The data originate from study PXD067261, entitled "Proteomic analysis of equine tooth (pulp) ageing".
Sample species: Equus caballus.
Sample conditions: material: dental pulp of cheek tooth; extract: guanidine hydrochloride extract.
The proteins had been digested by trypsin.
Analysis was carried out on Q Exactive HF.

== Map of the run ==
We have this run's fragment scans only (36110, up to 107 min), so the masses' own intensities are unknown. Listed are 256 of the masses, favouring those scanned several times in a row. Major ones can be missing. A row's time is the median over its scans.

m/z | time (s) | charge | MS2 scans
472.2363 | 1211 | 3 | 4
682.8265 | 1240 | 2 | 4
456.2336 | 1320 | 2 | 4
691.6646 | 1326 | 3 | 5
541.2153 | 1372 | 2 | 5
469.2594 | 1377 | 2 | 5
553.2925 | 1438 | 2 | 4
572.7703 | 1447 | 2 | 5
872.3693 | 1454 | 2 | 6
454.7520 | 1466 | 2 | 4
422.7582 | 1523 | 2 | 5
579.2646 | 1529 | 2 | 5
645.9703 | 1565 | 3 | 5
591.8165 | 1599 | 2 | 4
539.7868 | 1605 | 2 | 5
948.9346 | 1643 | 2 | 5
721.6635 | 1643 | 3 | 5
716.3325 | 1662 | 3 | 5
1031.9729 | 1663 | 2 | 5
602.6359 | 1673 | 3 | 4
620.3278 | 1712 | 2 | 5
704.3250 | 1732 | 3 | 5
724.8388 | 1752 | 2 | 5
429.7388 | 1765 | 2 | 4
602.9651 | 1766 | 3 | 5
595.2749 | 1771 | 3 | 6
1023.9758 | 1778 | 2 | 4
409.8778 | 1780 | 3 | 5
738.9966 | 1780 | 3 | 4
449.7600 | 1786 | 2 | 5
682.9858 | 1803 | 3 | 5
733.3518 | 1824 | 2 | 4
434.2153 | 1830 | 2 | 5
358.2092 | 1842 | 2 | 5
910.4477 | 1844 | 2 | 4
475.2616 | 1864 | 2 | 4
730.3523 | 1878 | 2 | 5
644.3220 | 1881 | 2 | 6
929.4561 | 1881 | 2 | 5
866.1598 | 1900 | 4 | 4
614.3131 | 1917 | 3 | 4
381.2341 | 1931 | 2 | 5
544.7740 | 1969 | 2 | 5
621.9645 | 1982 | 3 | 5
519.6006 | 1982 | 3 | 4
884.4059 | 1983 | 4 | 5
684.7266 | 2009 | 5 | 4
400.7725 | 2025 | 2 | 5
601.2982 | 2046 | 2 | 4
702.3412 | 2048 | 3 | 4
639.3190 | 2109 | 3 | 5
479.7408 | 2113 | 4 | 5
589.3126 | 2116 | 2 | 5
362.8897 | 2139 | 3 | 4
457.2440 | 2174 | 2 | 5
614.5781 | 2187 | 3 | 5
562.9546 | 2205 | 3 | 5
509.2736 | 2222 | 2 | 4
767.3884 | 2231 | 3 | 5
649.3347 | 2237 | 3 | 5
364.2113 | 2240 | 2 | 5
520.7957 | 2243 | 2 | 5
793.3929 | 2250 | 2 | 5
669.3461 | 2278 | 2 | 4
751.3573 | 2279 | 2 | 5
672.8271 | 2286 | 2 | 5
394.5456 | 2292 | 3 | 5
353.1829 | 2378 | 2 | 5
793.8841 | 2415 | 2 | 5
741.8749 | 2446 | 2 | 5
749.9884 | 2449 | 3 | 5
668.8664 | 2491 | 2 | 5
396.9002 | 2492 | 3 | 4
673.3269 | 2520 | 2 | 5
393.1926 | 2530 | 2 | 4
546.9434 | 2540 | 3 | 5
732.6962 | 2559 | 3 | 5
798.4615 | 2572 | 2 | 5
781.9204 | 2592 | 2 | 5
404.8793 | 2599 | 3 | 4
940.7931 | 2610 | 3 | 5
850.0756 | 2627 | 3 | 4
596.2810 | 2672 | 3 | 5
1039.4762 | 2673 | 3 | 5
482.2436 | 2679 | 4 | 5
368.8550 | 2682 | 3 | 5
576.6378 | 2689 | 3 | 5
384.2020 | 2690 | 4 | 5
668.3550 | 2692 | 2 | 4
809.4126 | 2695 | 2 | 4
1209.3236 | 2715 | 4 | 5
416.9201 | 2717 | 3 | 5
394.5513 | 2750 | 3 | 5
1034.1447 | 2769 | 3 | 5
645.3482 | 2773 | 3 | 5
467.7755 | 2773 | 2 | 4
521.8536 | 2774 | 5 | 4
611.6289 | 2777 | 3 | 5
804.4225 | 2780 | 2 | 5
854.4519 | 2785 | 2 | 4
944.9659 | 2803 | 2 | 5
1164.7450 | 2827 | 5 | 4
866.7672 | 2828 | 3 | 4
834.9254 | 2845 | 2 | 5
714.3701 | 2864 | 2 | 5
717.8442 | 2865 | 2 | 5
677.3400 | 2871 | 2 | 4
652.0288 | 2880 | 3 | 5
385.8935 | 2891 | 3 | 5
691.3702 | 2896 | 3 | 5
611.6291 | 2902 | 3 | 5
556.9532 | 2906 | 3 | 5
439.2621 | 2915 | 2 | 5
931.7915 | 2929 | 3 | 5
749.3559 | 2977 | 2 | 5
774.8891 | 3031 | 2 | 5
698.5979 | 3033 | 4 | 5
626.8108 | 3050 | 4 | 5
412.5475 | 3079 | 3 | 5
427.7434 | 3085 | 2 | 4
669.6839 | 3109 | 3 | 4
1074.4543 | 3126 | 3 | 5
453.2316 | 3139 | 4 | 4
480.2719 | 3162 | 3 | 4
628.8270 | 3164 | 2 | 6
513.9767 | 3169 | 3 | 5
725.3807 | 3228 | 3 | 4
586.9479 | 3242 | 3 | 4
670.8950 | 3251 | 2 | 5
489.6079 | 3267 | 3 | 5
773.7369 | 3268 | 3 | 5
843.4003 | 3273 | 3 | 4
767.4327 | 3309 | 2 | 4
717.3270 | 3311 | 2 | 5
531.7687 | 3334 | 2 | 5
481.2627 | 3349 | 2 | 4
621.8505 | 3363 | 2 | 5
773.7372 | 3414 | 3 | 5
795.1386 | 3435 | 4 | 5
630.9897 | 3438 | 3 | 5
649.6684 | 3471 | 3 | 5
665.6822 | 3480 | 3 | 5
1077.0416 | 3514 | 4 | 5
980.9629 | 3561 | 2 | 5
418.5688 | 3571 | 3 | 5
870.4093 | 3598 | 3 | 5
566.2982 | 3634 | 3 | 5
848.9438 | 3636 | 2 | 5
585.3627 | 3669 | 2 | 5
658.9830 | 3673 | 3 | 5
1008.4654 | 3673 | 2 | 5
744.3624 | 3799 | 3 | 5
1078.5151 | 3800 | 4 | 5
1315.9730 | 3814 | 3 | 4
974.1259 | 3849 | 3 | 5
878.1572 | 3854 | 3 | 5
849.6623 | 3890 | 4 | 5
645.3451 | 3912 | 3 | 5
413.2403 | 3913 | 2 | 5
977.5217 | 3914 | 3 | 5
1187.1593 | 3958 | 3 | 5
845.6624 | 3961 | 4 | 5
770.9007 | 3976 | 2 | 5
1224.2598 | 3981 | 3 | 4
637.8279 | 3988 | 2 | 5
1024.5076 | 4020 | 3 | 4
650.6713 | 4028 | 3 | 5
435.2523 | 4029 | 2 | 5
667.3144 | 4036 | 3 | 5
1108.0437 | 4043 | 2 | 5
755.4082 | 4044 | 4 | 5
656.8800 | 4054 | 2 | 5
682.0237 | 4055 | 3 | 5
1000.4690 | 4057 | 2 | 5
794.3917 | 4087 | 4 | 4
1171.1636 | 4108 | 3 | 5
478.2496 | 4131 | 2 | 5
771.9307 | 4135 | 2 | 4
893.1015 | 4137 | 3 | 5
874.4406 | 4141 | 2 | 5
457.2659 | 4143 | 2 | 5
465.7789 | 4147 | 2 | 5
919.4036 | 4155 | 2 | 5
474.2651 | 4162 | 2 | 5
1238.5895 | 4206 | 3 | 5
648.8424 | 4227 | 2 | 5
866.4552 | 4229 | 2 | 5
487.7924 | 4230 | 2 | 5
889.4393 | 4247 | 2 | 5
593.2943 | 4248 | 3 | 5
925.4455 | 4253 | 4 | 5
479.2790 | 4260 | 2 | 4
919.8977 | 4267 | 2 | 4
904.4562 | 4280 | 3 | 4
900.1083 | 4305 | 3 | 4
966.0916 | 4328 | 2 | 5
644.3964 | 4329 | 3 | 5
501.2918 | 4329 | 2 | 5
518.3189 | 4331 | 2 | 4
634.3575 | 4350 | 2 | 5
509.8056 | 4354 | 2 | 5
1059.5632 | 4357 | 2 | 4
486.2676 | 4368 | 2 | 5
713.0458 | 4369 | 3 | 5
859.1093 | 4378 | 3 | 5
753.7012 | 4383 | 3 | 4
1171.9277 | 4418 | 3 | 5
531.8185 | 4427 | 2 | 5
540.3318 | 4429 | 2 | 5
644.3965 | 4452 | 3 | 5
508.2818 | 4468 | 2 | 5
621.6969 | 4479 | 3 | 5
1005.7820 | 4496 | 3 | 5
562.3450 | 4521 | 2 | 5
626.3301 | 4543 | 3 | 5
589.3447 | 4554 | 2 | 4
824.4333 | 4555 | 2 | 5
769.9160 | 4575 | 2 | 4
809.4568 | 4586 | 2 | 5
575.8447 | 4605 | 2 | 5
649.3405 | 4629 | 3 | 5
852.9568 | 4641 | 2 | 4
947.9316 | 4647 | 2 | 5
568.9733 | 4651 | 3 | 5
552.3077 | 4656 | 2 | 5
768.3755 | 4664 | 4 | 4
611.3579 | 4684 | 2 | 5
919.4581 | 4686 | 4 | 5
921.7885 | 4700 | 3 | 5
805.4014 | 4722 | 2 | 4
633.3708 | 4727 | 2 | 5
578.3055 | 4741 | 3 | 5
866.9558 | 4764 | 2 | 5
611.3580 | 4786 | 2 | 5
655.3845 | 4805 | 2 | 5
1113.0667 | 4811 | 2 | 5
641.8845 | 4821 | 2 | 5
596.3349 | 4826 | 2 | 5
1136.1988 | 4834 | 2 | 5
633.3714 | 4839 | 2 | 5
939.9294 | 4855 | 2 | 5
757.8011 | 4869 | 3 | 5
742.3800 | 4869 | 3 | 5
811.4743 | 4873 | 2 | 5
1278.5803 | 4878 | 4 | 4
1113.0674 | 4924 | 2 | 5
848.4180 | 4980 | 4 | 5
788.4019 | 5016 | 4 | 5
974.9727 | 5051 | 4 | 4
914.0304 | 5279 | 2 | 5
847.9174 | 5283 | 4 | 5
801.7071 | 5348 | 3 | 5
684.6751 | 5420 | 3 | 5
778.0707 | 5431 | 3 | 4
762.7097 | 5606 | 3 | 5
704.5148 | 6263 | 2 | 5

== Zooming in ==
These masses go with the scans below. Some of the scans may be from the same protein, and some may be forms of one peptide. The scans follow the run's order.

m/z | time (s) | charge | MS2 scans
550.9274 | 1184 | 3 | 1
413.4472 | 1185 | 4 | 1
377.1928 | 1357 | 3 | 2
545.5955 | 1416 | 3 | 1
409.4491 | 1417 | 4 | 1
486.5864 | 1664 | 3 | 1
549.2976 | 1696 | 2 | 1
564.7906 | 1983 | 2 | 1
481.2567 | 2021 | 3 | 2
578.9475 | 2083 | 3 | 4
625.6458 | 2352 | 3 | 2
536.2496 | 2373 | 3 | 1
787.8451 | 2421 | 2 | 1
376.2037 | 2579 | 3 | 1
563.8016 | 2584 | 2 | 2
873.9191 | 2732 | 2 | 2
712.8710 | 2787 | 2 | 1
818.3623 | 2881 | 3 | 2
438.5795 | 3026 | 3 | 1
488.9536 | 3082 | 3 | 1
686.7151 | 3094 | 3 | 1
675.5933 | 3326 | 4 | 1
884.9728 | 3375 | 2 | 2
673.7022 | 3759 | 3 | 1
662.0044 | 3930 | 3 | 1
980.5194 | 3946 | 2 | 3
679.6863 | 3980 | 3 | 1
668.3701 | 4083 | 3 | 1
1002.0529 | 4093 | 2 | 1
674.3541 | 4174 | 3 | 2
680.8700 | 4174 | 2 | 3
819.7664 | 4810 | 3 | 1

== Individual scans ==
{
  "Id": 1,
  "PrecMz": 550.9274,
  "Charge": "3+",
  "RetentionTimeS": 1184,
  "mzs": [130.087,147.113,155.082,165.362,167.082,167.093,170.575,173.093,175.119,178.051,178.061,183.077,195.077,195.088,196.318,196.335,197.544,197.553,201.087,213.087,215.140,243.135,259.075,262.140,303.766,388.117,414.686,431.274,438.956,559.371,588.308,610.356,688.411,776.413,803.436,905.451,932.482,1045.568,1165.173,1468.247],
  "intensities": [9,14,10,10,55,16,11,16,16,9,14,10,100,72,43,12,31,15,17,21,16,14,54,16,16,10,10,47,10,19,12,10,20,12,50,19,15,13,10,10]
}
Peptide call: EM(+15.99)EAELEDEKKQR
Certainty: confident, 99%
Fragment assignments:
* 175.119 = y1
* 213.087 = b2-CH4SO
* 259.075 = b2-H2O
* 388.117 = b3-H2O
* 431.274 = y3
* 559.371 = y4
* 688.411 = y5
* 803.436 = y6
* 932.482 = y7
* 1045.568 = y8

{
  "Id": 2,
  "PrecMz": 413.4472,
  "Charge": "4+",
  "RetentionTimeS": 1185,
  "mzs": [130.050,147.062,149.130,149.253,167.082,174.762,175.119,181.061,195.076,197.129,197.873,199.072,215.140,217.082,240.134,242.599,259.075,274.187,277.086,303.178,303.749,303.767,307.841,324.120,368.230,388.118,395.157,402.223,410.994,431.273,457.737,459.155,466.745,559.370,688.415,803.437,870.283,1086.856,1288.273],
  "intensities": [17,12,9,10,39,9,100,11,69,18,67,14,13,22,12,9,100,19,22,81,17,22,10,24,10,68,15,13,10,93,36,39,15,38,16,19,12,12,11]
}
Same neutral mass as scan 1, in a different charge state and at about the same time. The peaks in common include that scan's y1, y3, y4, y5 and y6.
Peptide call: EM(+15.99)EAELEDEKKQR
Certainty: confident, 99%
Fragment assignments:
* 175.119 = y1
* 259.075 = b2-H2O
* 277.086 = b2
* 303.178 = y2
* 388.118 = b3-H2O
* 402.223 = y6²⁺
* 431.273 = y3
* 457.737 = y7-H2O²⁺
* 459.155 = b4-H2O
* 466.745 = y7²⁺
* 559.370 = y4
* 688.415 = y5
* 803.437 = y6

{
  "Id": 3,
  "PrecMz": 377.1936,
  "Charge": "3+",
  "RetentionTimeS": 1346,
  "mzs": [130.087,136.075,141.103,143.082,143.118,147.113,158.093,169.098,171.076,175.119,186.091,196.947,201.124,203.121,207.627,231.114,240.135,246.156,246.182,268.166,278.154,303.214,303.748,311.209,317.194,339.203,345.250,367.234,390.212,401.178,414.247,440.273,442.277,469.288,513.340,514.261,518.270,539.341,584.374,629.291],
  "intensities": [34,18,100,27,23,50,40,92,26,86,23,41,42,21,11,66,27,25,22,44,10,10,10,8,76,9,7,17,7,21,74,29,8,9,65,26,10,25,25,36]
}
Peptide call: DLREDSPAAR
Certainty: confident, 99%
Fragment assignments:
* 158.093 = y1-NH3
* 175.119 = y1
* 201.124 = a2
* 207.627 = y4²⁺
* 240.135 = internal-PAA
* 246.156 = y2
* 317.194 = y3
* 401.178 = internal-RED
* 414.247 = y4
* 514.261 = b4
* 629.291 = b5

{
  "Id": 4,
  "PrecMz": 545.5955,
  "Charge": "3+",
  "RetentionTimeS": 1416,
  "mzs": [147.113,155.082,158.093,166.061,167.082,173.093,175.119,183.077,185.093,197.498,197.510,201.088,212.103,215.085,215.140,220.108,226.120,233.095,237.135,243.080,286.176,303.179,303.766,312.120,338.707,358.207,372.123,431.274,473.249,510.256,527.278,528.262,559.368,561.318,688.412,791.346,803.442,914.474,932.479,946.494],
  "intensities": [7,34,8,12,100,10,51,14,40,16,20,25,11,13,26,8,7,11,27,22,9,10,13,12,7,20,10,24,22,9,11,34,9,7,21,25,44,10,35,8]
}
Compared with scan 2, this peptide measures about 16.00 Da lighter. Shared peaks include that scan's y1, y2, y3, y4, y5 and y6.
Peptide call: EMEAELEDEKKQR
Certainty: confident, 99%
Fragment assignments:
* 158.093 = y1-NH3
* 175.119 = y1
* 233.095 = a2
* 243.080 = b2-H2O
* 303.179 = y2
* 372.123 = b3-H2O
* 431.274 = y3
* 559.368 = y4
* 688.412 = y5
* 803.442 = y6
* 914.474 = y7-H2O
* 932.479 = y7

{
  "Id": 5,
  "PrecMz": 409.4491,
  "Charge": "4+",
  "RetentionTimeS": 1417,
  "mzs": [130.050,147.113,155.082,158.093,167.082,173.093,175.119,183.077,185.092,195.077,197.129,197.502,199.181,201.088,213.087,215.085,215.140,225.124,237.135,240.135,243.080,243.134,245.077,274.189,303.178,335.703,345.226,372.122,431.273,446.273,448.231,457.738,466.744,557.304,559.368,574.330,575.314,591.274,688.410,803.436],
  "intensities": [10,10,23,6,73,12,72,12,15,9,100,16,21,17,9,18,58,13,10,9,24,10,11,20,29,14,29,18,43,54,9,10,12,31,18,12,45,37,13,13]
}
The same neutral mass as scan 4, at another charge and at about the same time. The peaks in common include scan 4's y1, y2, y3, y4, y5 and y6.
Peptide call: EMEAELEDEKKQR
Certainty: confident, 99%
Fragment assignments:
* 158.093 = y1-NH3
* 175.119 = y1
* 243.080 = b2-H2O
* 303.178 = y2
* 335.703 = y5-H2O²⁺
* 372.122 = b3-H2O
* 431.273 = y3
* 457.738 = y7-H2O²⁺
* 466.744 = y7²⁺
* 559.368 = y4
* 688.410 = y5
* 803.436 = y6

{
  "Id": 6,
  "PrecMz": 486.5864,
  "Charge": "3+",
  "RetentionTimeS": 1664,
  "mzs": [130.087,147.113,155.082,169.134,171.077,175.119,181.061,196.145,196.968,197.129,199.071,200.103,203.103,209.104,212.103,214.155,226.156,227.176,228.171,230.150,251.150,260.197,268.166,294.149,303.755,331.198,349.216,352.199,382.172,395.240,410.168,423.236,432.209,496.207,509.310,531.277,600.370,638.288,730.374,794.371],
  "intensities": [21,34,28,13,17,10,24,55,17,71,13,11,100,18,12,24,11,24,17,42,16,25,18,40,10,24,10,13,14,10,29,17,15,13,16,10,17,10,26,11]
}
Peptide call: QIATLHAQVSDM(+15.99)K
Certainty: fairly confident, 90%
Fragment assignments:
* 130.087 = y1-NH3
* 147.113 = y1
* 214.155 = a2
* 230.150 = y2-CH4SO
* 294.149 = y2
* 423.236 = b8-H2O²⁺
* 432.209 = y4-CH4SO
* 496.207 = y4
* 509.310 = b5-H2O
* 531.277 = y5-CH4SO
* 730.374 = y7-CH4SO
* 794.371 = y7

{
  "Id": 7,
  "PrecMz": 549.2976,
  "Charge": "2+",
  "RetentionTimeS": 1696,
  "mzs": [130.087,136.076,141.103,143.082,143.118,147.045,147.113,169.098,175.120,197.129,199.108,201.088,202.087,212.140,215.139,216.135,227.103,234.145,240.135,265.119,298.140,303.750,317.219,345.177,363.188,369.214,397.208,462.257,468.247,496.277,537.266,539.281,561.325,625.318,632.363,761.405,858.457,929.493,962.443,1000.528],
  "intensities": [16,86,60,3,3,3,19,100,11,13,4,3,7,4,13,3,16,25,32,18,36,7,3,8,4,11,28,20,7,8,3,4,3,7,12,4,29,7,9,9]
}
Peptide call: PAAPEAVVESK
Certainty: confident, 99%
Fragment assignments:
* 130.087 = y1-NH3
* 141.103 = a2
* 143.082 = internal-AA
* 147.113 = y1
* 169.098 = b2
* 199.108 = internal-PE-CO
* 201.088 = internal-EA
* 212.140 = a3
* 216.135 = y2-H2O
* 227.103 = internal-PE
* 234.145 = y2
* 240.135 = b3
* 298.140 = internal-APE
* 345.177 = y3-H2O
* 363.188 = y3
* 397.208 = internal-PEAV
* 462.257 = y4
* 496.277 = internal-PEAVV
* 537.266 = b6
* 561.325 = y5
* 625.318 = internal-PEAVVE
* 632.363 = y6
* 761.405 = y7
* 858.457 = y8
* 929.493 = y9
* 1000.528 = y10

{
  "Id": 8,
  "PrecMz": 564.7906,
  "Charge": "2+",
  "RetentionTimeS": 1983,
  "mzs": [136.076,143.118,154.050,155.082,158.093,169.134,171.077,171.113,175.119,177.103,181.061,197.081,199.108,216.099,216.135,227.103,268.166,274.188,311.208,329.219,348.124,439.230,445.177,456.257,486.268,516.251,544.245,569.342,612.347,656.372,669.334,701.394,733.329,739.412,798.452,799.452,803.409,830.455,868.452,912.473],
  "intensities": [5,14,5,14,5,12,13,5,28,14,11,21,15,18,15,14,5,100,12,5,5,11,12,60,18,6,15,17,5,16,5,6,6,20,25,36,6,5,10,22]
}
Peptide call: VPEM(+15.99)AVPDVR
Certainty: confident, 99%
Fragment assignments:
* 158.093 = y1-NH3
* 169.134 = a2
* 175.119 = y1
* 268.166 = internal-AVP
* 274.188 = y2
* 348.124 = internal-EM(+15.99)A
* 445.177 = internal-PEM(+15.99)A
* 486.268 = y4
* 516.251 = a5
* 544.245 = b5
* 656.372 = y6
* 739.412 = y7-CH4SO
* 803.409 = y7
* 868.452 = y8-CH4SO

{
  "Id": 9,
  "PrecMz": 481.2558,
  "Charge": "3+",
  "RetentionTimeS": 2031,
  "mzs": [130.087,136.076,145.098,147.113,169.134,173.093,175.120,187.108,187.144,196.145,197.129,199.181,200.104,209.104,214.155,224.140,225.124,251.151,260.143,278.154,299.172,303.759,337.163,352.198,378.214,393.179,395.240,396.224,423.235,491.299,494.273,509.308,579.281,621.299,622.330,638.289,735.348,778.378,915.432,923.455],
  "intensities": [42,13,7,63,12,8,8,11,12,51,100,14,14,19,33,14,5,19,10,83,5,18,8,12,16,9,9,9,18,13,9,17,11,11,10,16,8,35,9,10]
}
Compared with scan 6, the neutral mass is about 15.99 Da lighter. Recurring here: that scan's y1. Moved by the same mass: scan 6's y2 to 278.154, y7 to 778.378.
Peptide call: QIATLHAQVSDMK
Certainty: confident, 99%
Fragment assignments:
* 130.087 = y1-NH3
* 145.098 = internal-AT-CO
* 147.113 = y1
* 173.093 = internal-AT
* 187.108 = internal-VS
* 200.104 = internal-AQ
* 209.104 = internal-HA
* 214.155 = a2
* 224.140 = b2-H2O
* 225.124 = b2-NH3
* 251.151 = internal-LH
* 260.143 = y2-H2O
* 278.154 = y2
* 299.172 = internal-AQV
* 337.163 = internal-HAQ
* 352.198 = internal-TLH
* 393.179 = y3
* 396.224 = b4-H2O
* 423.235 = b8-H2O²⁺
* 509.308 = b5-H2O
* 579.281 = y5
* 778.378 = y7
* 915.432 = y8

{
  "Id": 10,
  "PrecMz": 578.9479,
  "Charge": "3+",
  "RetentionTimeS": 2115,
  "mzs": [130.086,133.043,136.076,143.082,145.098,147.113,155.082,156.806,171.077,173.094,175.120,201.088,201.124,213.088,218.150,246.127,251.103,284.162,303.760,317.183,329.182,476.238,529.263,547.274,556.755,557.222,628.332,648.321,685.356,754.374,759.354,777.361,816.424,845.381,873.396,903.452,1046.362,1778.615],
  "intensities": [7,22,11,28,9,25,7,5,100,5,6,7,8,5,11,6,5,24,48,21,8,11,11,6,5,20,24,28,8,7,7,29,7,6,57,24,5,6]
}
Peptide call: KVEDGVGC(+57.02)LETAEEAK
Certainty: confident, 99%
Fragment assignments:
* 130.086 = y1-NH3
* 133.043 = imm(C(cam))
* 147.113 = y1
* 201.124 = y2-NH3
* 218.150 = y2
* 329.182 = y3-H2O
* 476.238 = y4
* 529.263 = b5
* 547.274 = y5
* 628.332 = b6
* 648.321 = y6
* 685.356 = b7
* 759.354 = b14²⁺
* 777.361 = y7
* 845.381 = b8

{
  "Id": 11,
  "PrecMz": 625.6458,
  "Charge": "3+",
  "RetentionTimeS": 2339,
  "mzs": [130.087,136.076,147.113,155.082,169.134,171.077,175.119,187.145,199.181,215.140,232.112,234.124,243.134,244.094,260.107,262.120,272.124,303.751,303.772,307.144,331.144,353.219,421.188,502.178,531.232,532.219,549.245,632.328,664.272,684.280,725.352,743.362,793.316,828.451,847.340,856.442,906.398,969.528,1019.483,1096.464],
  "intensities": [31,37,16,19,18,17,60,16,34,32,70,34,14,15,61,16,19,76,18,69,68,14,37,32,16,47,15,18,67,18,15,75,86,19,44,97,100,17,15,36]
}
Peptide call: KLEEDQIILEDQNC(+57.02)K
Certainty: confident, 99%
Fragment assignments:
* 130.087 = y1-NH3
* 147.113 = y1
* 215.140 = internal-LE-CO
* 243.134 = internal-LE
* 244.094 = internal-DQ
* 307.144 = y2
* 353.219 = b3-H2O
* 421.188 = y3
* 502.178 = internal-EEDQ
* 531.232 = y4-H2O
* 532.219 = y4-NH3
* 549.245 = y4
* 664.272 = y5
* 725.352 = b6-H2O
* 743.362 = b6
* 793.316 = y6
* 828.451 = a7
* 856.442 = b7
* 906.398 = y7
* 969.528 = b8
* 1019.483 = y8

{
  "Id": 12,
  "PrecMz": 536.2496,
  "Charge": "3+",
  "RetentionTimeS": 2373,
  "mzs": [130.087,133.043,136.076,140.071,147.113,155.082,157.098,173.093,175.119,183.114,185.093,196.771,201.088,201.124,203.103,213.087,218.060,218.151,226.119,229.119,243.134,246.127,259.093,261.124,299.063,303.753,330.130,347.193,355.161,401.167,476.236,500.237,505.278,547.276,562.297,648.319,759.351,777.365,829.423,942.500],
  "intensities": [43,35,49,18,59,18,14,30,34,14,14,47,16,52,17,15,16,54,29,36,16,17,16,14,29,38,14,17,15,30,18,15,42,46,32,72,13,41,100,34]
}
Relative to scan 10, the neutral mass is about 128.09 Da lighter. The peaks in common include that scan's y1, y2, y4, y5, y6 and y7. Shifted by that mass: that scan's b5 to 401.167 (b4 here), b6 to 500.237 (b5 here).
Peptide call: VEDGVGC(+57.02)LETAEEAK
Certainty: confident, 99%
Fragment assignments:
* 130.087 = y1-NH3
* 133.043 = imm(C(cam))
* 147.113 = y1
* 155.082 = internal-TA-H2O
* 157.098 = internal-GV
* 173.093 = internal-TA
* 201.088 = internal-AE
* 201.124 = a2
* 218.060 = internal-GC(+57.02)
* 218.151 = y2
* 229.119 = b2
* 243.134 = internal-LE
* 259.093 = internal-EE
* 330.130 = internal-AEE
* 347.193 = y3
* 401.167 = b4
* 476.236 = y4
* 500.237 = b5
* 547.276 = y5
* 648.319 = y6
* 759.351 = y7-H2O
* 777.365 = y7

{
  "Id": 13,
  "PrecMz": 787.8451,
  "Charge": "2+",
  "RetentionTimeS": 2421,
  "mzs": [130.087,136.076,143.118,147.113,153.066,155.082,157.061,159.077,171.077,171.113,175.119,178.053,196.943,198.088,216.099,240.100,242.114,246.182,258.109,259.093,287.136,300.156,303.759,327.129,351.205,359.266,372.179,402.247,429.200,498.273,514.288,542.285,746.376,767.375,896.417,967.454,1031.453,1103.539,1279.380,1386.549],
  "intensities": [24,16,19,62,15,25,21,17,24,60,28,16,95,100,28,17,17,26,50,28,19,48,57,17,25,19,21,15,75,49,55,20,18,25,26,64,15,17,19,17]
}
Peptide call: ASGAEQAEGM(+15.99)EFGFK
Certainty: confident, 99%
Fragment assignments:
* 130.087 = y1-NH3
* 147.113 = y1
* 159.077 = b2
* 198.088 = b3-H2O
* 216.099 = b3
* 240.100 = internal-GAE-H2O
* 258.109 = internal-GAE
* 287.136 = b4
* 351.205 = y3
* 498.273 = y4
* 767.375 = y7-CH4SO
* 896.417 = y8-CH4SO
* 967.454 = y9-CH4SO
* 1031.453 = y9

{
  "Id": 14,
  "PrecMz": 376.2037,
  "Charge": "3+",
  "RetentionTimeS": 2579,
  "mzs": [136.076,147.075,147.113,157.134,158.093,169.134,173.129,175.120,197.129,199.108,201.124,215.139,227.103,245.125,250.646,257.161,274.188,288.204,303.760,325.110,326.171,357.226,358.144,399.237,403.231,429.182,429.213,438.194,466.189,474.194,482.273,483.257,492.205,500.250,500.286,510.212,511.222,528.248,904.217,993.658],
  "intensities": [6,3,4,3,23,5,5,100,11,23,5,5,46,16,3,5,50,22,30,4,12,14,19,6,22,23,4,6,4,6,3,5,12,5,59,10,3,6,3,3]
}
Peptide call: VPEMAVPEVR
Certainty: confident, 99%
Fragment assignments:
* 158.093 = y1-NH3
* 169.134 = a2
* 175.120 = y1
* 197.129 = b2
* 199.108 = internal-PE-CO
* 227.103 = internal-PE
* 250.646 = y4²⁺
* 257.161 = y2-NH3
* 274.188 = y2
* 326.171 = b3
* 358.144 = internal-PEM
* 403.231 = y3
* 429.182 = internal-PEMA
* 482.273 = y4-H2O
* 483.257 = y4-NH3
* 500.286 = y4
* 528.248 = b5

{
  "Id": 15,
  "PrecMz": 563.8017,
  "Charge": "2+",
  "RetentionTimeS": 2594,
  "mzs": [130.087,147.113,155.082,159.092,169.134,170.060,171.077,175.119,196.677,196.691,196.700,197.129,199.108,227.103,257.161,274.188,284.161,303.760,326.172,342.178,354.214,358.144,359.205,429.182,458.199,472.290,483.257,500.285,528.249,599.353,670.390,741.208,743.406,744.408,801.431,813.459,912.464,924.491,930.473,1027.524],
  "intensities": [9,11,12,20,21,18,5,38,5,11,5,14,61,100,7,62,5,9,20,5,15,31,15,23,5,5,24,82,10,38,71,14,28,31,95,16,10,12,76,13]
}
The same neutral mass as scan 14, at another charge and at about the same time. The peaks in common include that scan's b2, b3, b5, y1, y2 and y4.
Peptide call: VPEMAVPEVR
Certainty: confident, 99%
Fragment assignments:
* 169.134 = a2
* 175.119 = y1
* 197.129 = b2
* 199.108 = internal-PE-CO
* 227.103 = internal-PE
* 257.161 = y2-NH3
* 274.188 = y2
* 326.172 = b3
* 358.144 = internal-PEM
* 429.182 = internal-PEMA
* 483.257 = y4-NH3
* 500.285 = y4
* 528.249 = b5
* 599.353 = y5
* 670.390 = y6
* 801.431 = y7
* 912.464 = y8-H2O
* 930.473 = y8
* 1027.524 = y9

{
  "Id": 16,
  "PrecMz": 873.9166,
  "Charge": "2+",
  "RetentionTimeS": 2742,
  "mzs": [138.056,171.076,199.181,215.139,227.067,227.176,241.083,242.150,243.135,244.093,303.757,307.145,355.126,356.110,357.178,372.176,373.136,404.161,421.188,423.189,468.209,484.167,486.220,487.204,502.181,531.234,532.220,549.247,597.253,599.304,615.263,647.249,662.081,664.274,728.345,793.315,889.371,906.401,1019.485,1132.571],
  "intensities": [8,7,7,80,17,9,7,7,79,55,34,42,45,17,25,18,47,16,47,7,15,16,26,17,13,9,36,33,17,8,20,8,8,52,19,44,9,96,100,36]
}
Compared with scan 11, the neutral mass is about 128.10 Da lighter. The peaks in common include that scan's y2, y3, y4, y5, y6, y7 and y8. Moved by the same mass: that scan's b6 to 615.263 (b5 here), b7 to 728.345 (b6 here).
Peptide call: LEEDQIILEDQNC(+57.02)K
Certainty: confident, 99%
Fragment assignments:
* 199.181 = internal-II-CO
* 215.139 = a2
* 227.176 = internal-II
* 242.150 = internal-QI
* 243.135 = b2
* 244.093 = internal-DQ
* 307.145 = y2
* 355.126 = internal-EDQ-H2O
* 357.178 = internal-DQI
* 372.176 = b3
* 373.136 = internal-EDQ
* 404.161 = y3-NH3
* 421.188 = y3
* 486.220 = internal-EDQI
* 487.204 = b4
* 502.181 = internal-EEDQ
* 531.234 = y4-H2O
* 532.220 = y4-NH3
* 549.247 = y4
* 597.253 = b5-H2O
* 615.263 = b5
* 647.249 = y5-NH3
* 664.274 = y5
* 728.345 = b6
* 793.315 = y6
* 889.371 = y7-NH3
* 906.401 = y7
* 1019.485 = y8
* 1132.571 = y9

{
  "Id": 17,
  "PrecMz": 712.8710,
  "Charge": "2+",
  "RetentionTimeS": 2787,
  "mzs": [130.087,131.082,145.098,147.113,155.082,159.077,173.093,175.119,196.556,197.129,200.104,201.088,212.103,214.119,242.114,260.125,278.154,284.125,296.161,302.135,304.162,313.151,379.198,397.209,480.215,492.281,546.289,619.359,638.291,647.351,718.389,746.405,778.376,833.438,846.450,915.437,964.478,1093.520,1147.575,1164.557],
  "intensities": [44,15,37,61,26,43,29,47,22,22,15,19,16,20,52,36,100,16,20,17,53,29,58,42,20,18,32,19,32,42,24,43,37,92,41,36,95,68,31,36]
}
Compared with scan 9, this peptide measures about 17.02 Da lighter. Recurring here: that scan's y1, y2, y7 and y8.
Peptide call: (-17.03)-QIATLHAQVSDMK
Certainty: fairly confident, 90%
Fragment assignments:
* 130.087 = y1-NH3
* 147.113 = y1
* 197.129 = a2
* 278.154 = y2
* 284.125 = internal-VSD-H2O
* 296.161 = b3
* 302.135 = internal-VSD
* 379.198 = b4-H2O
* 397.209 = b4
* 480.215 = y4
* 492.281 = b5-H2O
* 619.359 = a6
* 647.351 = b6
* 718.389 = b7
* 778.376 = y7
* 846.450 = b8
* 915.437 = y8
* 1147.575 = b11
Likely co-fragmented peptide: TGTAEMSSILEER [z=2] - b2 159.077, y1 175.119, b3 260.125, y2 304.162, y4 546.289, y6 746.405, y7 833.438, y8 964.478, y9 1093.520, y10 1164.557

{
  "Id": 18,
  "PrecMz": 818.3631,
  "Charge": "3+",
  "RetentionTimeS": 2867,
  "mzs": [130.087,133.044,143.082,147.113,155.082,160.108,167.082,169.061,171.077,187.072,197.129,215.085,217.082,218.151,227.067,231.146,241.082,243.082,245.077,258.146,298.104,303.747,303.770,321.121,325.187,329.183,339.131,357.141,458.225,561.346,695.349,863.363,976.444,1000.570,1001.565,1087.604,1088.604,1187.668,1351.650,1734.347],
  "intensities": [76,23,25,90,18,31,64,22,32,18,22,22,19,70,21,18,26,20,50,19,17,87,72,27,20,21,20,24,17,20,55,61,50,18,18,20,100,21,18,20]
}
Peptide call: (-17.03)-QMEDEKNSFKEQLEEEEEAK
Certainty: fairly confident, 90%
Fragment assignments:
* 130.087 = y1-NH3
* 147.113 = y1
* 215.085 = a2
* 218.151 = y2
* 243.082 = b2
* 329.183 = y3-H2O
* 458.225 = y4-H2O
* 863.363 = y7
* 976.444 = y8

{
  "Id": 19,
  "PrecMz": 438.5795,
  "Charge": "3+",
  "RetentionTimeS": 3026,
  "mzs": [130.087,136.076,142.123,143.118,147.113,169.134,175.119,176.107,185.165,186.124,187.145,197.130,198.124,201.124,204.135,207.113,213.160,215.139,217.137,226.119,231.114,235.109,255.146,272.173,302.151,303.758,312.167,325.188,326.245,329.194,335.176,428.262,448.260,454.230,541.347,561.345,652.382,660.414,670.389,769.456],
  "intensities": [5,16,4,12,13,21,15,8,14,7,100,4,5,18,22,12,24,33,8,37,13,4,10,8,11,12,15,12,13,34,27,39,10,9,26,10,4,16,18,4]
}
Peptide call: FTAPQVELVGPR
Certainty: confident, 99%
Fragment assignments:
* 175.119 = y1
* 231.114 = b2-H2O
* 255.146 = y2-NH3
* 272.173 = y2
* 302.151 = b3-H2O
* 312.167 = y3-NH3
* 325.188 = internal-PQV
* 329.194 = y3
* 428.262 = y4
* 454.230 = internal-PQVE
* 541.347 = y5
* 652.382 = y6-H2O
* 670.389 = y6
* 769.456 = y7

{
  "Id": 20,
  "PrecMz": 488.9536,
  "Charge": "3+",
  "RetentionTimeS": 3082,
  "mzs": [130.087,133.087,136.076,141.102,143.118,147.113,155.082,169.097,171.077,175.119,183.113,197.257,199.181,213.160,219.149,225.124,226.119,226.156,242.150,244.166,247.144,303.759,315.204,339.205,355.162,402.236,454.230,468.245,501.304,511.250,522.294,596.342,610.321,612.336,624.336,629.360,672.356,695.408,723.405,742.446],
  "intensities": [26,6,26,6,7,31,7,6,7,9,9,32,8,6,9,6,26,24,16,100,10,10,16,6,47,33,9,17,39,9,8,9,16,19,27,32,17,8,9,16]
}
Peptide call: LPGAEVGVLQVSAPK
Certainty: confident, 99%
Fragment assignments:
* 130.087 = y1-NH3
* 141.102 = internal-AP-CO
* 147.113 = y1
* 155.082 = internal-PG
* 169.097 = internal-AP
* 213.160 = internal-VL
* 226.119 = internal-PGA
* 226.156 = y2-H2O
* 242.150 = y5-H2O²⁺
* 244.166 = y2
* 315.204 = y3
* 339.205 = b4
* 355.162 = internal-PGAE
* 402.236 = y4
* 454.230 = internal-PGAEV
* 468.245 = b5
* 501.304 = y5
* 511.250 = internal-PGAEVG
* 596.342 = a7
* 612.336 = y6-NH3
* 624.336 = b7
* 629.360 = y6
* 695.408 = a8
* 723.405 = b8
* 742.446 = y7

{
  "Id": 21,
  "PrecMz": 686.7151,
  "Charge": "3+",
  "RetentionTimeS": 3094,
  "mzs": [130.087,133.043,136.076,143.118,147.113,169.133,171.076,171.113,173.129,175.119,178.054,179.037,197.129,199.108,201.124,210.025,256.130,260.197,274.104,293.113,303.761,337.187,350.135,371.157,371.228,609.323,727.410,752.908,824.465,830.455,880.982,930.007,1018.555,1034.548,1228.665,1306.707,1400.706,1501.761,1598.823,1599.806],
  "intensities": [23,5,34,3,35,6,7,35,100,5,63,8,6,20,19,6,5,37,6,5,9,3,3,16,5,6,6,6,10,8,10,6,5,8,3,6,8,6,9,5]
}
Peptide call: TVPTGDLALRPGTVAGYEIK
Certainty: fairly confident, 90%
Fragment assignments:
* 130.087 = y1-NH3
* 136.076 = imm(Y)
* 143.118 = internal-VA-CO
* 147.113 = y1
* 169.133 = internal-VP-CO
* 171.113 = internal-VA
* 173.129 = a2
* 197.129 = internal-VP
* 199.108 = internal-PT
* 201.124 = b2
* 256.130 = internal-PTG
* 260.197 = y2
* 274.104 = internal-TGD
* 293.113 = internal-YE
* 350.135 = internal-GYE
* 371.157 = internal-PTGD
* 371.228 = y3-H2O
* 609.323 = y5
* 830.455 = y16²⁺
* 880.982 = y17²⁺
* 1034.548 = y10

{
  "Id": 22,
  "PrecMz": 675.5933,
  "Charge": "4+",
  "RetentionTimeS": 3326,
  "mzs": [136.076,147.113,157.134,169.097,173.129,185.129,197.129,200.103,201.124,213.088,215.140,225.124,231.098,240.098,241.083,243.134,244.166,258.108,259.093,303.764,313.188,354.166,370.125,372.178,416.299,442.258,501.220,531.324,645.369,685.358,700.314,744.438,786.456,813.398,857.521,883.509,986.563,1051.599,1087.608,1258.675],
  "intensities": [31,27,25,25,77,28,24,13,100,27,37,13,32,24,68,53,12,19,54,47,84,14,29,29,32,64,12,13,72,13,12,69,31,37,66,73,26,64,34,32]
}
Peptide call: IAQLEEELEEEQGNTELVNDRLK
Certainty: confident, 99%
Fragment assignments:
* 147.113 = y1
* 157.134 = a2
* 185.129 = b2
* 313.188 = b3
* 354.166 = internal-LEE-H2O
* 372.178 = internal-LEE
* 416.299 = y3
* 501.220 = internal-LEEE
* 531.324 = y4
* 645.369 = y5
* 685.358 = y12-NH3²⁺
* 744.438 = y6
* 813.398 = b7
* 857.521 = y7
* 986.563 = y8
* 1087.608 = y9
* 1258.675 = y11

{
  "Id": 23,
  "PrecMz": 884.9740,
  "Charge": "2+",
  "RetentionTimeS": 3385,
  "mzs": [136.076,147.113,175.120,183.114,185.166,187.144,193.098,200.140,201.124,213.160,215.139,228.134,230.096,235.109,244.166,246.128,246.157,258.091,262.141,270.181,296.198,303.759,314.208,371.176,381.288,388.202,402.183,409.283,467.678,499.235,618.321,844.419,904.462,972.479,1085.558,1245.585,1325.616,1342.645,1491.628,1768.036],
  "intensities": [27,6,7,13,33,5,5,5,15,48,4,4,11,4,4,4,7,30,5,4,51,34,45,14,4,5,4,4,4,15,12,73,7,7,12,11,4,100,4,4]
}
Peptide call: LVTLPC(+57.02)LQPEVGSEAR
Certainty: confident, 99%
Fragment assignments:
* 175.120 = y1
* 183.114 = internal-VT-H2O
* 185.166 = a2
* 187.144 = internal-TL-CO
* 201.124 = internal-VT
* 213.160 = b2
* 215.139 = internal-TL
* 230.096 = internal-PC(+57.02)-CO
* 246.157 = y2
* 258.091 = internal-PC(+57.02)
* 296.198 = b3-H2O
* 314.208 = b3
* 371.176 = internal-LPC(+57.02)
* 402.183 = internal-C(+57.02)LQ
* 409.283 = b4-H2O
* 499.235 = internal-PC(+57.02)LQ
* 618.321 = y6
* 844.419 = y8
* 972.479 = y9
* 1085.558 = y10
* 1245.585 = y11
* 1325.616 = y12-NH3
* 1342.645 = y12

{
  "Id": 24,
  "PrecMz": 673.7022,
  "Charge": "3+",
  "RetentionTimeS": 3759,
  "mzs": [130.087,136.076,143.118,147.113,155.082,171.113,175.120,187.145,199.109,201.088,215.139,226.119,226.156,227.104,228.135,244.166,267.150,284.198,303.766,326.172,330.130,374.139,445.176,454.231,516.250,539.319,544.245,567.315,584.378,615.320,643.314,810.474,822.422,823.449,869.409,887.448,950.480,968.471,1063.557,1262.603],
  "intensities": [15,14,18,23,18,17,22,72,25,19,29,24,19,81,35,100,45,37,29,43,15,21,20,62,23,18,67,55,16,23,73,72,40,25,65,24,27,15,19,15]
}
Peptide call: VPEM(+15.99)AVPEVQLPEVQLPK
Certainty: confident, 99%
Fragment assignments:
* 130.087 = y1-NH3
* 147.113 = y1
* 226.156 = y2-H2O
* 244.166 = y2
* 326.172 = b3
* 374.139 = internal-PEM(+15.99)
* 445.176 = internal-PEM(+15.99)A
* 454.231 = internal-PEVQ
* 516.250 = a5
* 544.245 = b5
* 567.315 = internal-PEVQL
* 584.378 = y5
* 615.320 = a6
* 643.314 = b6
* 810.474 = y7
* 869.409 = b8
* 968.471 = b9

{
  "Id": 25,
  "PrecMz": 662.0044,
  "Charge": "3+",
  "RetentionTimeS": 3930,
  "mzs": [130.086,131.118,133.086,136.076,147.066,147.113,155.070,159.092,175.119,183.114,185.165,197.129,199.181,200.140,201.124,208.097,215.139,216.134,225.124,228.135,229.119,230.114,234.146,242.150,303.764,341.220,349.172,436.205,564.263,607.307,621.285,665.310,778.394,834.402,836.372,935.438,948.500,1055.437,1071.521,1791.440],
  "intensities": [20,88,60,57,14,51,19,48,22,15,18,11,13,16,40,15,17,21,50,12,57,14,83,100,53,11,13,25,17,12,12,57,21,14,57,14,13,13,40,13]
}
Peptide call: LQVELDNVTGLLTQSDSK and an aluminium ion in place of three protons (+23.958 Da), position not fixed by the fragments
Certainty: fairly confident, 90%
Fragment assignments:
* 130.086 = y1-NH3
* 147.113 = y1
* 183.114 = internal-VT-H2O
* 197.129 = internal-LT-H2O
* 200.140 = internal-QV-CO
* 201.124 = internal-VT
* 215.139 = internal-LT
* 216.134 = y2-H2O
* 225.124 = b2-NH3
* 228.135 = internal-QV
* 229.119 = internal-LD
* 230.114 = internal-TQ
* 234.146 = y2
* 242.150 = b2
* 341.220 = b3
* 349.172 = y3
* 436.205 = y4
* 564.263 = y5
* 607.307 = b5
* 665.310 = y6
* 778.394 = y7
* 836.372 = b7
* 935.438 = b8
* 948.500 = y9

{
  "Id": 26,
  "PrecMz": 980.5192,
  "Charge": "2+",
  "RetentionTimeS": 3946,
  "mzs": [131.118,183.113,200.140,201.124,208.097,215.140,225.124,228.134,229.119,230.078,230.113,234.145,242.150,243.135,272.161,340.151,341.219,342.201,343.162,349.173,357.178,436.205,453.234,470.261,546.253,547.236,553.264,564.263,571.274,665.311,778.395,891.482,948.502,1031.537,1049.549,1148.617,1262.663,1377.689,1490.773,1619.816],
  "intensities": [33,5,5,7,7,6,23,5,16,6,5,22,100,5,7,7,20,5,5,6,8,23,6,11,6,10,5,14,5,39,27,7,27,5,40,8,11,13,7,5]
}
Compared with scan 25, this peptide measures about 23.97 Da lighter. Shared peaks include that scan's b3, y2, y3, y4, y5, y6, y7 and y9.
Peptide call: LQVELDNVTGLLTQSDSK
Certainty: confident, 99%
Fragment assignments:
* 183.113 = internal-VT-H2O
* 200.140 = internal-QV-CO
* 201.124 = internal-VT
* 215.140 = internal-LT
* 225.124 = b2-NH3
* 228.134 = internal-QV
* 229.119 = internal-VE
* 230.078 = internal-DN
* 230.113 = internal-TQ
* 234.145 = y2
* 242.150 = b2
* 243.135 = internal-EL
* 272.161 = internal-TGL
* 341.219 = b3
* 342.201 = internal-VEL
* 343.162 = internal-LDN
* 349.173 = y3
* 357.178 = internal-QVE
* 436.205 = y4
* 453.234 = b4-NH3
* 470.261 = b4
* 546.253 = y5-H2O
* 547.236 = y5-NH3
* 564.263 = y5
* 665.311 = y6
* 778.395 = y7
* 891.482 = y8
* 948.502 = y9
* 1031.537 = y10-H2O
* 1049.549 = y10
* 1148.617 = y11
* 1262.663 = y12
* 1377.689 = y13
* 1490.773 = y14
* 1619.816 = y15

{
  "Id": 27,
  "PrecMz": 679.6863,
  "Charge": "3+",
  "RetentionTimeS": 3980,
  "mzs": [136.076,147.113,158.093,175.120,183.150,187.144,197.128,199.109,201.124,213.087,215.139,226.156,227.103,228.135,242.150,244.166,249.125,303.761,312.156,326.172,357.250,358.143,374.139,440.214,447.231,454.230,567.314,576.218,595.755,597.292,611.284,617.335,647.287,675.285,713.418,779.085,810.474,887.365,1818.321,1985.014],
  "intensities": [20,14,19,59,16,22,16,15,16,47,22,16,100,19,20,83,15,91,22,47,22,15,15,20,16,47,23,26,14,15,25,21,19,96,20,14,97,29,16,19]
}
Peptide call: M(+15.99)PEMAVPDVQLPEVQLPK
Certainty: tentative, 50%
Next best: MPEM(+15.99)AVPDVQLPEVQLPK (tentative, 50%)
The fragments leave the site open.
Fragment assignments, assuming the first:
* 147.113 = y1
* 226.156 = y2-H2O
* 244.166 = y2
* 312.156 = internal-VPD
* 326.172 = internal-PEV
* 357.250 = y3
* 358.143 = internal-PEM
* 374.139 = b3
* 440.214 = internal-PDVQ
* 454.230 = internal-PEVQ
* 567.314 = internal-PEVQL
* 576.218 = b5
* 611.284 = b6-CH4SO
* 647.287 = a6
* 675.285 = b6
* 713.418 = y6
* 810.474 = y7
* 887.365 = b8

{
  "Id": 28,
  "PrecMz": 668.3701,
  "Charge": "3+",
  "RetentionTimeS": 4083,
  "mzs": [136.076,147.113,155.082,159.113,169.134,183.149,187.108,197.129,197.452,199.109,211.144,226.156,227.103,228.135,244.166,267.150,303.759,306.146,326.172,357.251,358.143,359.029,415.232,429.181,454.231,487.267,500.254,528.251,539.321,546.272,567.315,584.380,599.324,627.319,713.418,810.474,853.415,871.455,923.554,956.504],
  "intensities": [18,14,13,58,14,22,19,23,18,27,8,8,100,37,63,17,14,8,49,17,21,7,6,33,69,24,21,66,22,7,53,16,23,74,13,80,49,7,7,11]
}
Compared with scan 24, the neutral mass is about 16.00 Da lighter. The peaks in common include scan 24's b3, y1, y2, y5 and y7. Shifted by that mass: scan 24's b5 to 528.251, b6 to 627.319, b8 to 853.415.
Peptide call: VPEMAVPEVQLPEVQLPK
Certainty: confident, 99%
Fragment assignments:
* 147.113 = y1
* 169.134 = a2
* 183.149 = internal-LP-CO
* 197.129 = b2
* 199.109 = internal-PE-CO
* 211.144 = internal-LP
* 226.156 = y2-H2O
* 227.103 = internal-PE
* 228.135 = internal-VQ
* 244.166 = y2
* 326.172 = b3
* 357.251 = y3
* 358.143 = internal-PEM
* 429.181 = internal-PEMA
* 454.231 = internal-PEVQ
* 500.254 = a5
* 528.251 = b5
* 567.315 = internal-PEVQL
* 584.380 = y5
* 599.324 = a6
* 627.319 = b6
* 713.418 = y6
* 810.474 = y7
* 853.415 = b8
* 923.554 = y8

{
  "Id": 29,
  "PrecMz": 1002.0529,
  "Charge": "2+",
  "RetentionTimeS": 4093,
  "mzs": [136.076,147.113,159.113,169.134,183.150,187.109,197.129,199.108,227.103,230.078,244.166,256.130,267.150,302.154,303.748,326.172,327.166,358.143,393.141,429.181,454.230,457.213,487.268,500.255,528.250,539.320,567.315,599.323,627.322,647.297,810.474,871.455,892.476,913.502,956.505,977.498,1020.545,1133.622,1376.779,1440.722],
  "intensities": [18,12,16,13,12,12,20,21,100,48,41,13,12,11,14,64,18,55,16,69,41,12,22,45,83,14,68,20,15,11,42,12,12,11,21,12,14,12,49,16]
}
Same neutral mass as scan 28, at another charge and at about the same time. The peaks in common include that scan's b2, b3, b5, b6, y1, y2 and y7.
Peptide call: VPEMAVPEVQLPEVQLPK
Certainty: fairly confident, 90%
Fragment assignments:
* 147.113 = y1
* 169.134 = a2
* 197.129 = b2
* 244.166 = y2
* 302.154 = internal-MAV
* 326.172 = b3
* 358.143 = internal-PEM
* 429.181 = internal-PEMA
* 454.230 = internal-PEVQ
* 457.213 = b4
* 500.255 = a5
* 528.250 = b5
* 567.315 = internal-PEVQL
* 599.323 = a6
* 627.322 = b6
* 810.474 = y7
* 1376.779 = y12

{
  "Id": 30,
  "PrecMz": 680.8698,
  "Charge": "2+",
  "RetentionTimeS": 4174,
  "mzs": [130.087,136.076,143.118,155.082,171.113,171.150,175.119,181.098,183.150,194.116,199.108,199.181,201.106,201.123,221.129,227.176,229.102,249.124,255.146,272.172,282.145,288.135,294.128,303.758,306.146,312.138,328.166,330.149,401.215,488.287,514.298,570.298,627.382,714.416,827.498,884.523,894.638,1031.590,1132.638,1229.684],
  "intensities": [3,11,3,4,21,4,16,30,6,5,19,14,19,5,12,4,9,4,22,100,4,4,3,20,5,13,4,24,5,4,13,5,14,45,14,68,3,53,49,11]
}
Peptide call: MPTFGLSLLEPR
Certainty: confident, 99%
Fragment assignments:
* 143.118 = internal-GL-CO
* 171.113 = internal-GL
* 175.119 = y1
* 181.098 = internal-PT-H2O
* 199.108 = internal-PT
* 199.181 = internal-LL-CO
* 201.106 = a2
* 201.123 = internal-LS
* 221.129 = internal-TF-CO
* 227.176 = internal-LL
* 229.102 = b2
* 249.124 = internal-TF
* 255.146 = y2-NH3
* 272.172 = y2
* 288.135 = internal-TFG-H2O
* 306.146 = internal-TFG
* 312.138 = b3-H2O
* 330.149 = b3
* 401.215 = y3
* 514.298 = y4
* 627.382 = y5
* 714.416 = y6
* 827.498 = y7
* 884.523 = y8
* 1031.590 = y9
* 1132.638 = y10
* 1229.684 = y11

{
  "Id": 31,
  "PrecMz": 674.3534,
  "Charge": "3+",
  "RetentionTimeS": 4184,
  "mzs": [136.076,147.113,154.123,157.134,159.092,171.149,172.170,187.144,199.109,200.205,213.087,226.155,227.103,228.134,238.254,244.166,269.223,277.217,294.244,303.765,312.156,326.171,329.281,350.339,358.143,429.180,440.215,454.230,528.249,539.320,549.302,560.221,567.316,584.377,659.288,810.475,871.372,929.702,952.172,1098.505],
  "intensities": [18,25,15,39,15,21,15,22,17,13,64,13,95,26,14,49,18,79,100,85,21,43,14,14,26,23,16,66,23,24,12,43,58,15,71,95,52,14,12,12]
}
Peptide call: MPEMAVPDVQLPEVQLPK
Certainty: confident, 99%
Fragment assignments:
* 147.113 = y1
* 226.155 = y2-H2O
* 244.166 = y2
* 312.156 = internal-VPD
* 326.171 = internal-PEV
* 358.143 = b3
* 429.180 = internal-PEMA
* 440.215 = internal-PDVQ
* 454.230 = internal-PEVQ
* 528.249 = internal-PEMAV
* 560.221 = b5
* 567.316 = internal-PEVQL
* 584.377 = y5
* 659.288 = b6
* 810.475 = y7
* 871.372 = b8
* 1098.505 = b10

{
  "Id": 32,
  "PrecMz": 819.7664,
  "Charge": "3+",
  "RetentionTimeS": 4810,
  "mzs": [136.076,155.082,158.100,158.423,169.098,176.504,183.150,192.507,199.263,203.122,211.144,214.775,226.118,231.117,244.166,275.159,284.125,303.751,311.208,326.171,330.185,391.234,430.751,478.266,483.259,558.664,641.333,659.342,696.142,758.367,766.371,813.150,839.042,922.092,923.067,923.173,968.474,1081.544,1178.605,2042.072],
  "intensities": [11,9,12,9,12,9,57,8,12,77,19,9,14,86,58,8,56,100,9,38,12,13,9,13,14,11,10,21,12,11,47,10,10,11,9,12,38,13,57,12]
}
Peptide call: MVVPGALGSPADLAPIDVEFSFPK
Certainty: fairly confident, 90%
Fragment assignments:
* 203.122 = a2
* 226.118 = internal-PGA
* 231.117 = b2
* 244.166 = y2
* 284.125 = internal-PAD
* 326.171 = internal-PID
* 330.185 = b3
* 391.234 = y3
* 478.266 = y4
* 483.259 = internal-PGALGS
* 968.474 = y8
* 1178.605 = y10

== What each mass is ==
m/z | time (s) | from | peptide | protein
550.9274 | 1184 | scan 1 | EM(+15.99)EAELEDEKKQR | MYH9
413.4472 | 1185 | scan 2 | EM(+15.99)EAELEDEKKQR | MYH9
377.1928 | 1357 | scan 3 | DLREDSPAAR | PRX
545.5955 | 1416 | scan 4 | EMEAELEDEKKQR | MYH9
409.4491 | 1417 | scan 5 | EMEAELEDEKKQR | MYH9
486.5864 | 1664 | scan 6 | QIATLHAQVSDM(+15.99)K | MYH9
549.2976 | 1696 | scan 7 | PAAPEAVVESK | PRX
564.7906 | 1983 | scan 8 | VPEM(+15.99)AVPDVR | PRX
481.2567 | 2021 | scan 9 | QIATLHAQVSDMK | MYH9
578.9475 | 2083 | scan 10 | KVEDGVGC(+57.02)LETAEEAK | MYH9
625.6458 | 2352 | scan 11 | KLEEDQIILEDQNC(+57.02)K | MYH9
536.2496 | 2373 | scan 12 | VEDGVGC(+57.02)LETAEEAK | MYH9
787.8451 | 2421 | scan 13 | ASGAEQAEGM(+15.99)EFGFK | PRX
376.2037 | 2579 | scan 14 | VPEMAVPEVR | PRX
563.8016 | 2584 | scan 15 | VPEMAVPEVR | PRX
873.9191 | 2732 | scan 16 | LEEDQIILEDQNC(+57.02)K | MYH9
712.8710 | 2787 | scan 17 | (-17.03)-QIATLHAQVSDMK | MYH9
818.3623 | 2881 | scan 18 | (-17.03)-QMEDEKNSFKEQLEEEEEAK | MYH9
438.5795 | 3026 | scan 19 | FTAPQVELVGPR | PRX
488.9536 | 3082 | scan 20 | LPGAEVGVLQVSAPK | PRX
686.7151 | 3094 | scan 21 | TVPTGDLALRPGTVAGYEIK | PRX
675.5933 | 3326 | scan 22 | IAQLEEELEEEQGNTELVNDRLK | MYH9
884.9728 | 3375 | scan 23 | LVTLPC(+57.02)LQPEVGSEAR | PRX
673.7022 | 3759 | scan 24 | VPEM(+15.99)AVPEVQLPEVQLPK | PRX
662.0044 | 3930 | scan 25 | LQVELDNVTGLLTQSDSK + an aluminium ion in place of three protons (+23.958 Da) (site open) | MYH9
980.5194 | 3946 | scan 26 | LQVELDNVTGLLTQSDSK | MYH9
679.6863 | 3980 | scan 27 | M(+15.99)PEMAVPDVQLPEVQLPK (site uncertain) | PRX
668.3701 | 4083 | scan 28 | VPEMAVPEVQLPEVQLPK | PRX
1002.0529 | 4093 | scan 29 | VPEMAVPEVQLPEVQLPK | PRX
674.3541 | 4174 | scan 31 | MPEMAVPDVQLPEVQLPK | PRX
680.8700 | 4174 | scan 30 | MPTFGLSLLEPR | PRX
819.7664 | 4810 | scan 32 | MVVPGALGSPADLAPIDVEFSFPK | PRX

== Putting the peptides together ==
- Scans 1, 2, 4, 5, 6, 9, 10, 11, 12, 16, 17, 18, 22, 25 and 26: 9 peptides of Myosin-9 (MYH9, F6X485). These scans cover residues 996-1010, 1299-1316, 1354-1373, 1379-1391, 1393-1408, 1614-1626 and 1752-1774 of its 1981 residues.
- Scans 3, 7, 8, 13, 14, 15, 19, 20, 21, 23, 24, 27, 28, 29, 30, 31 and 32: 13 peptides of Periaxin (PRX, A0A3Q2I4C1). These scans cover residues 46-55, 99-118, 140-163, 230-256, 398-420, 479-488, 604-621, 656-673, 692-701, 746-760 and 791-806 of its 1417 residues.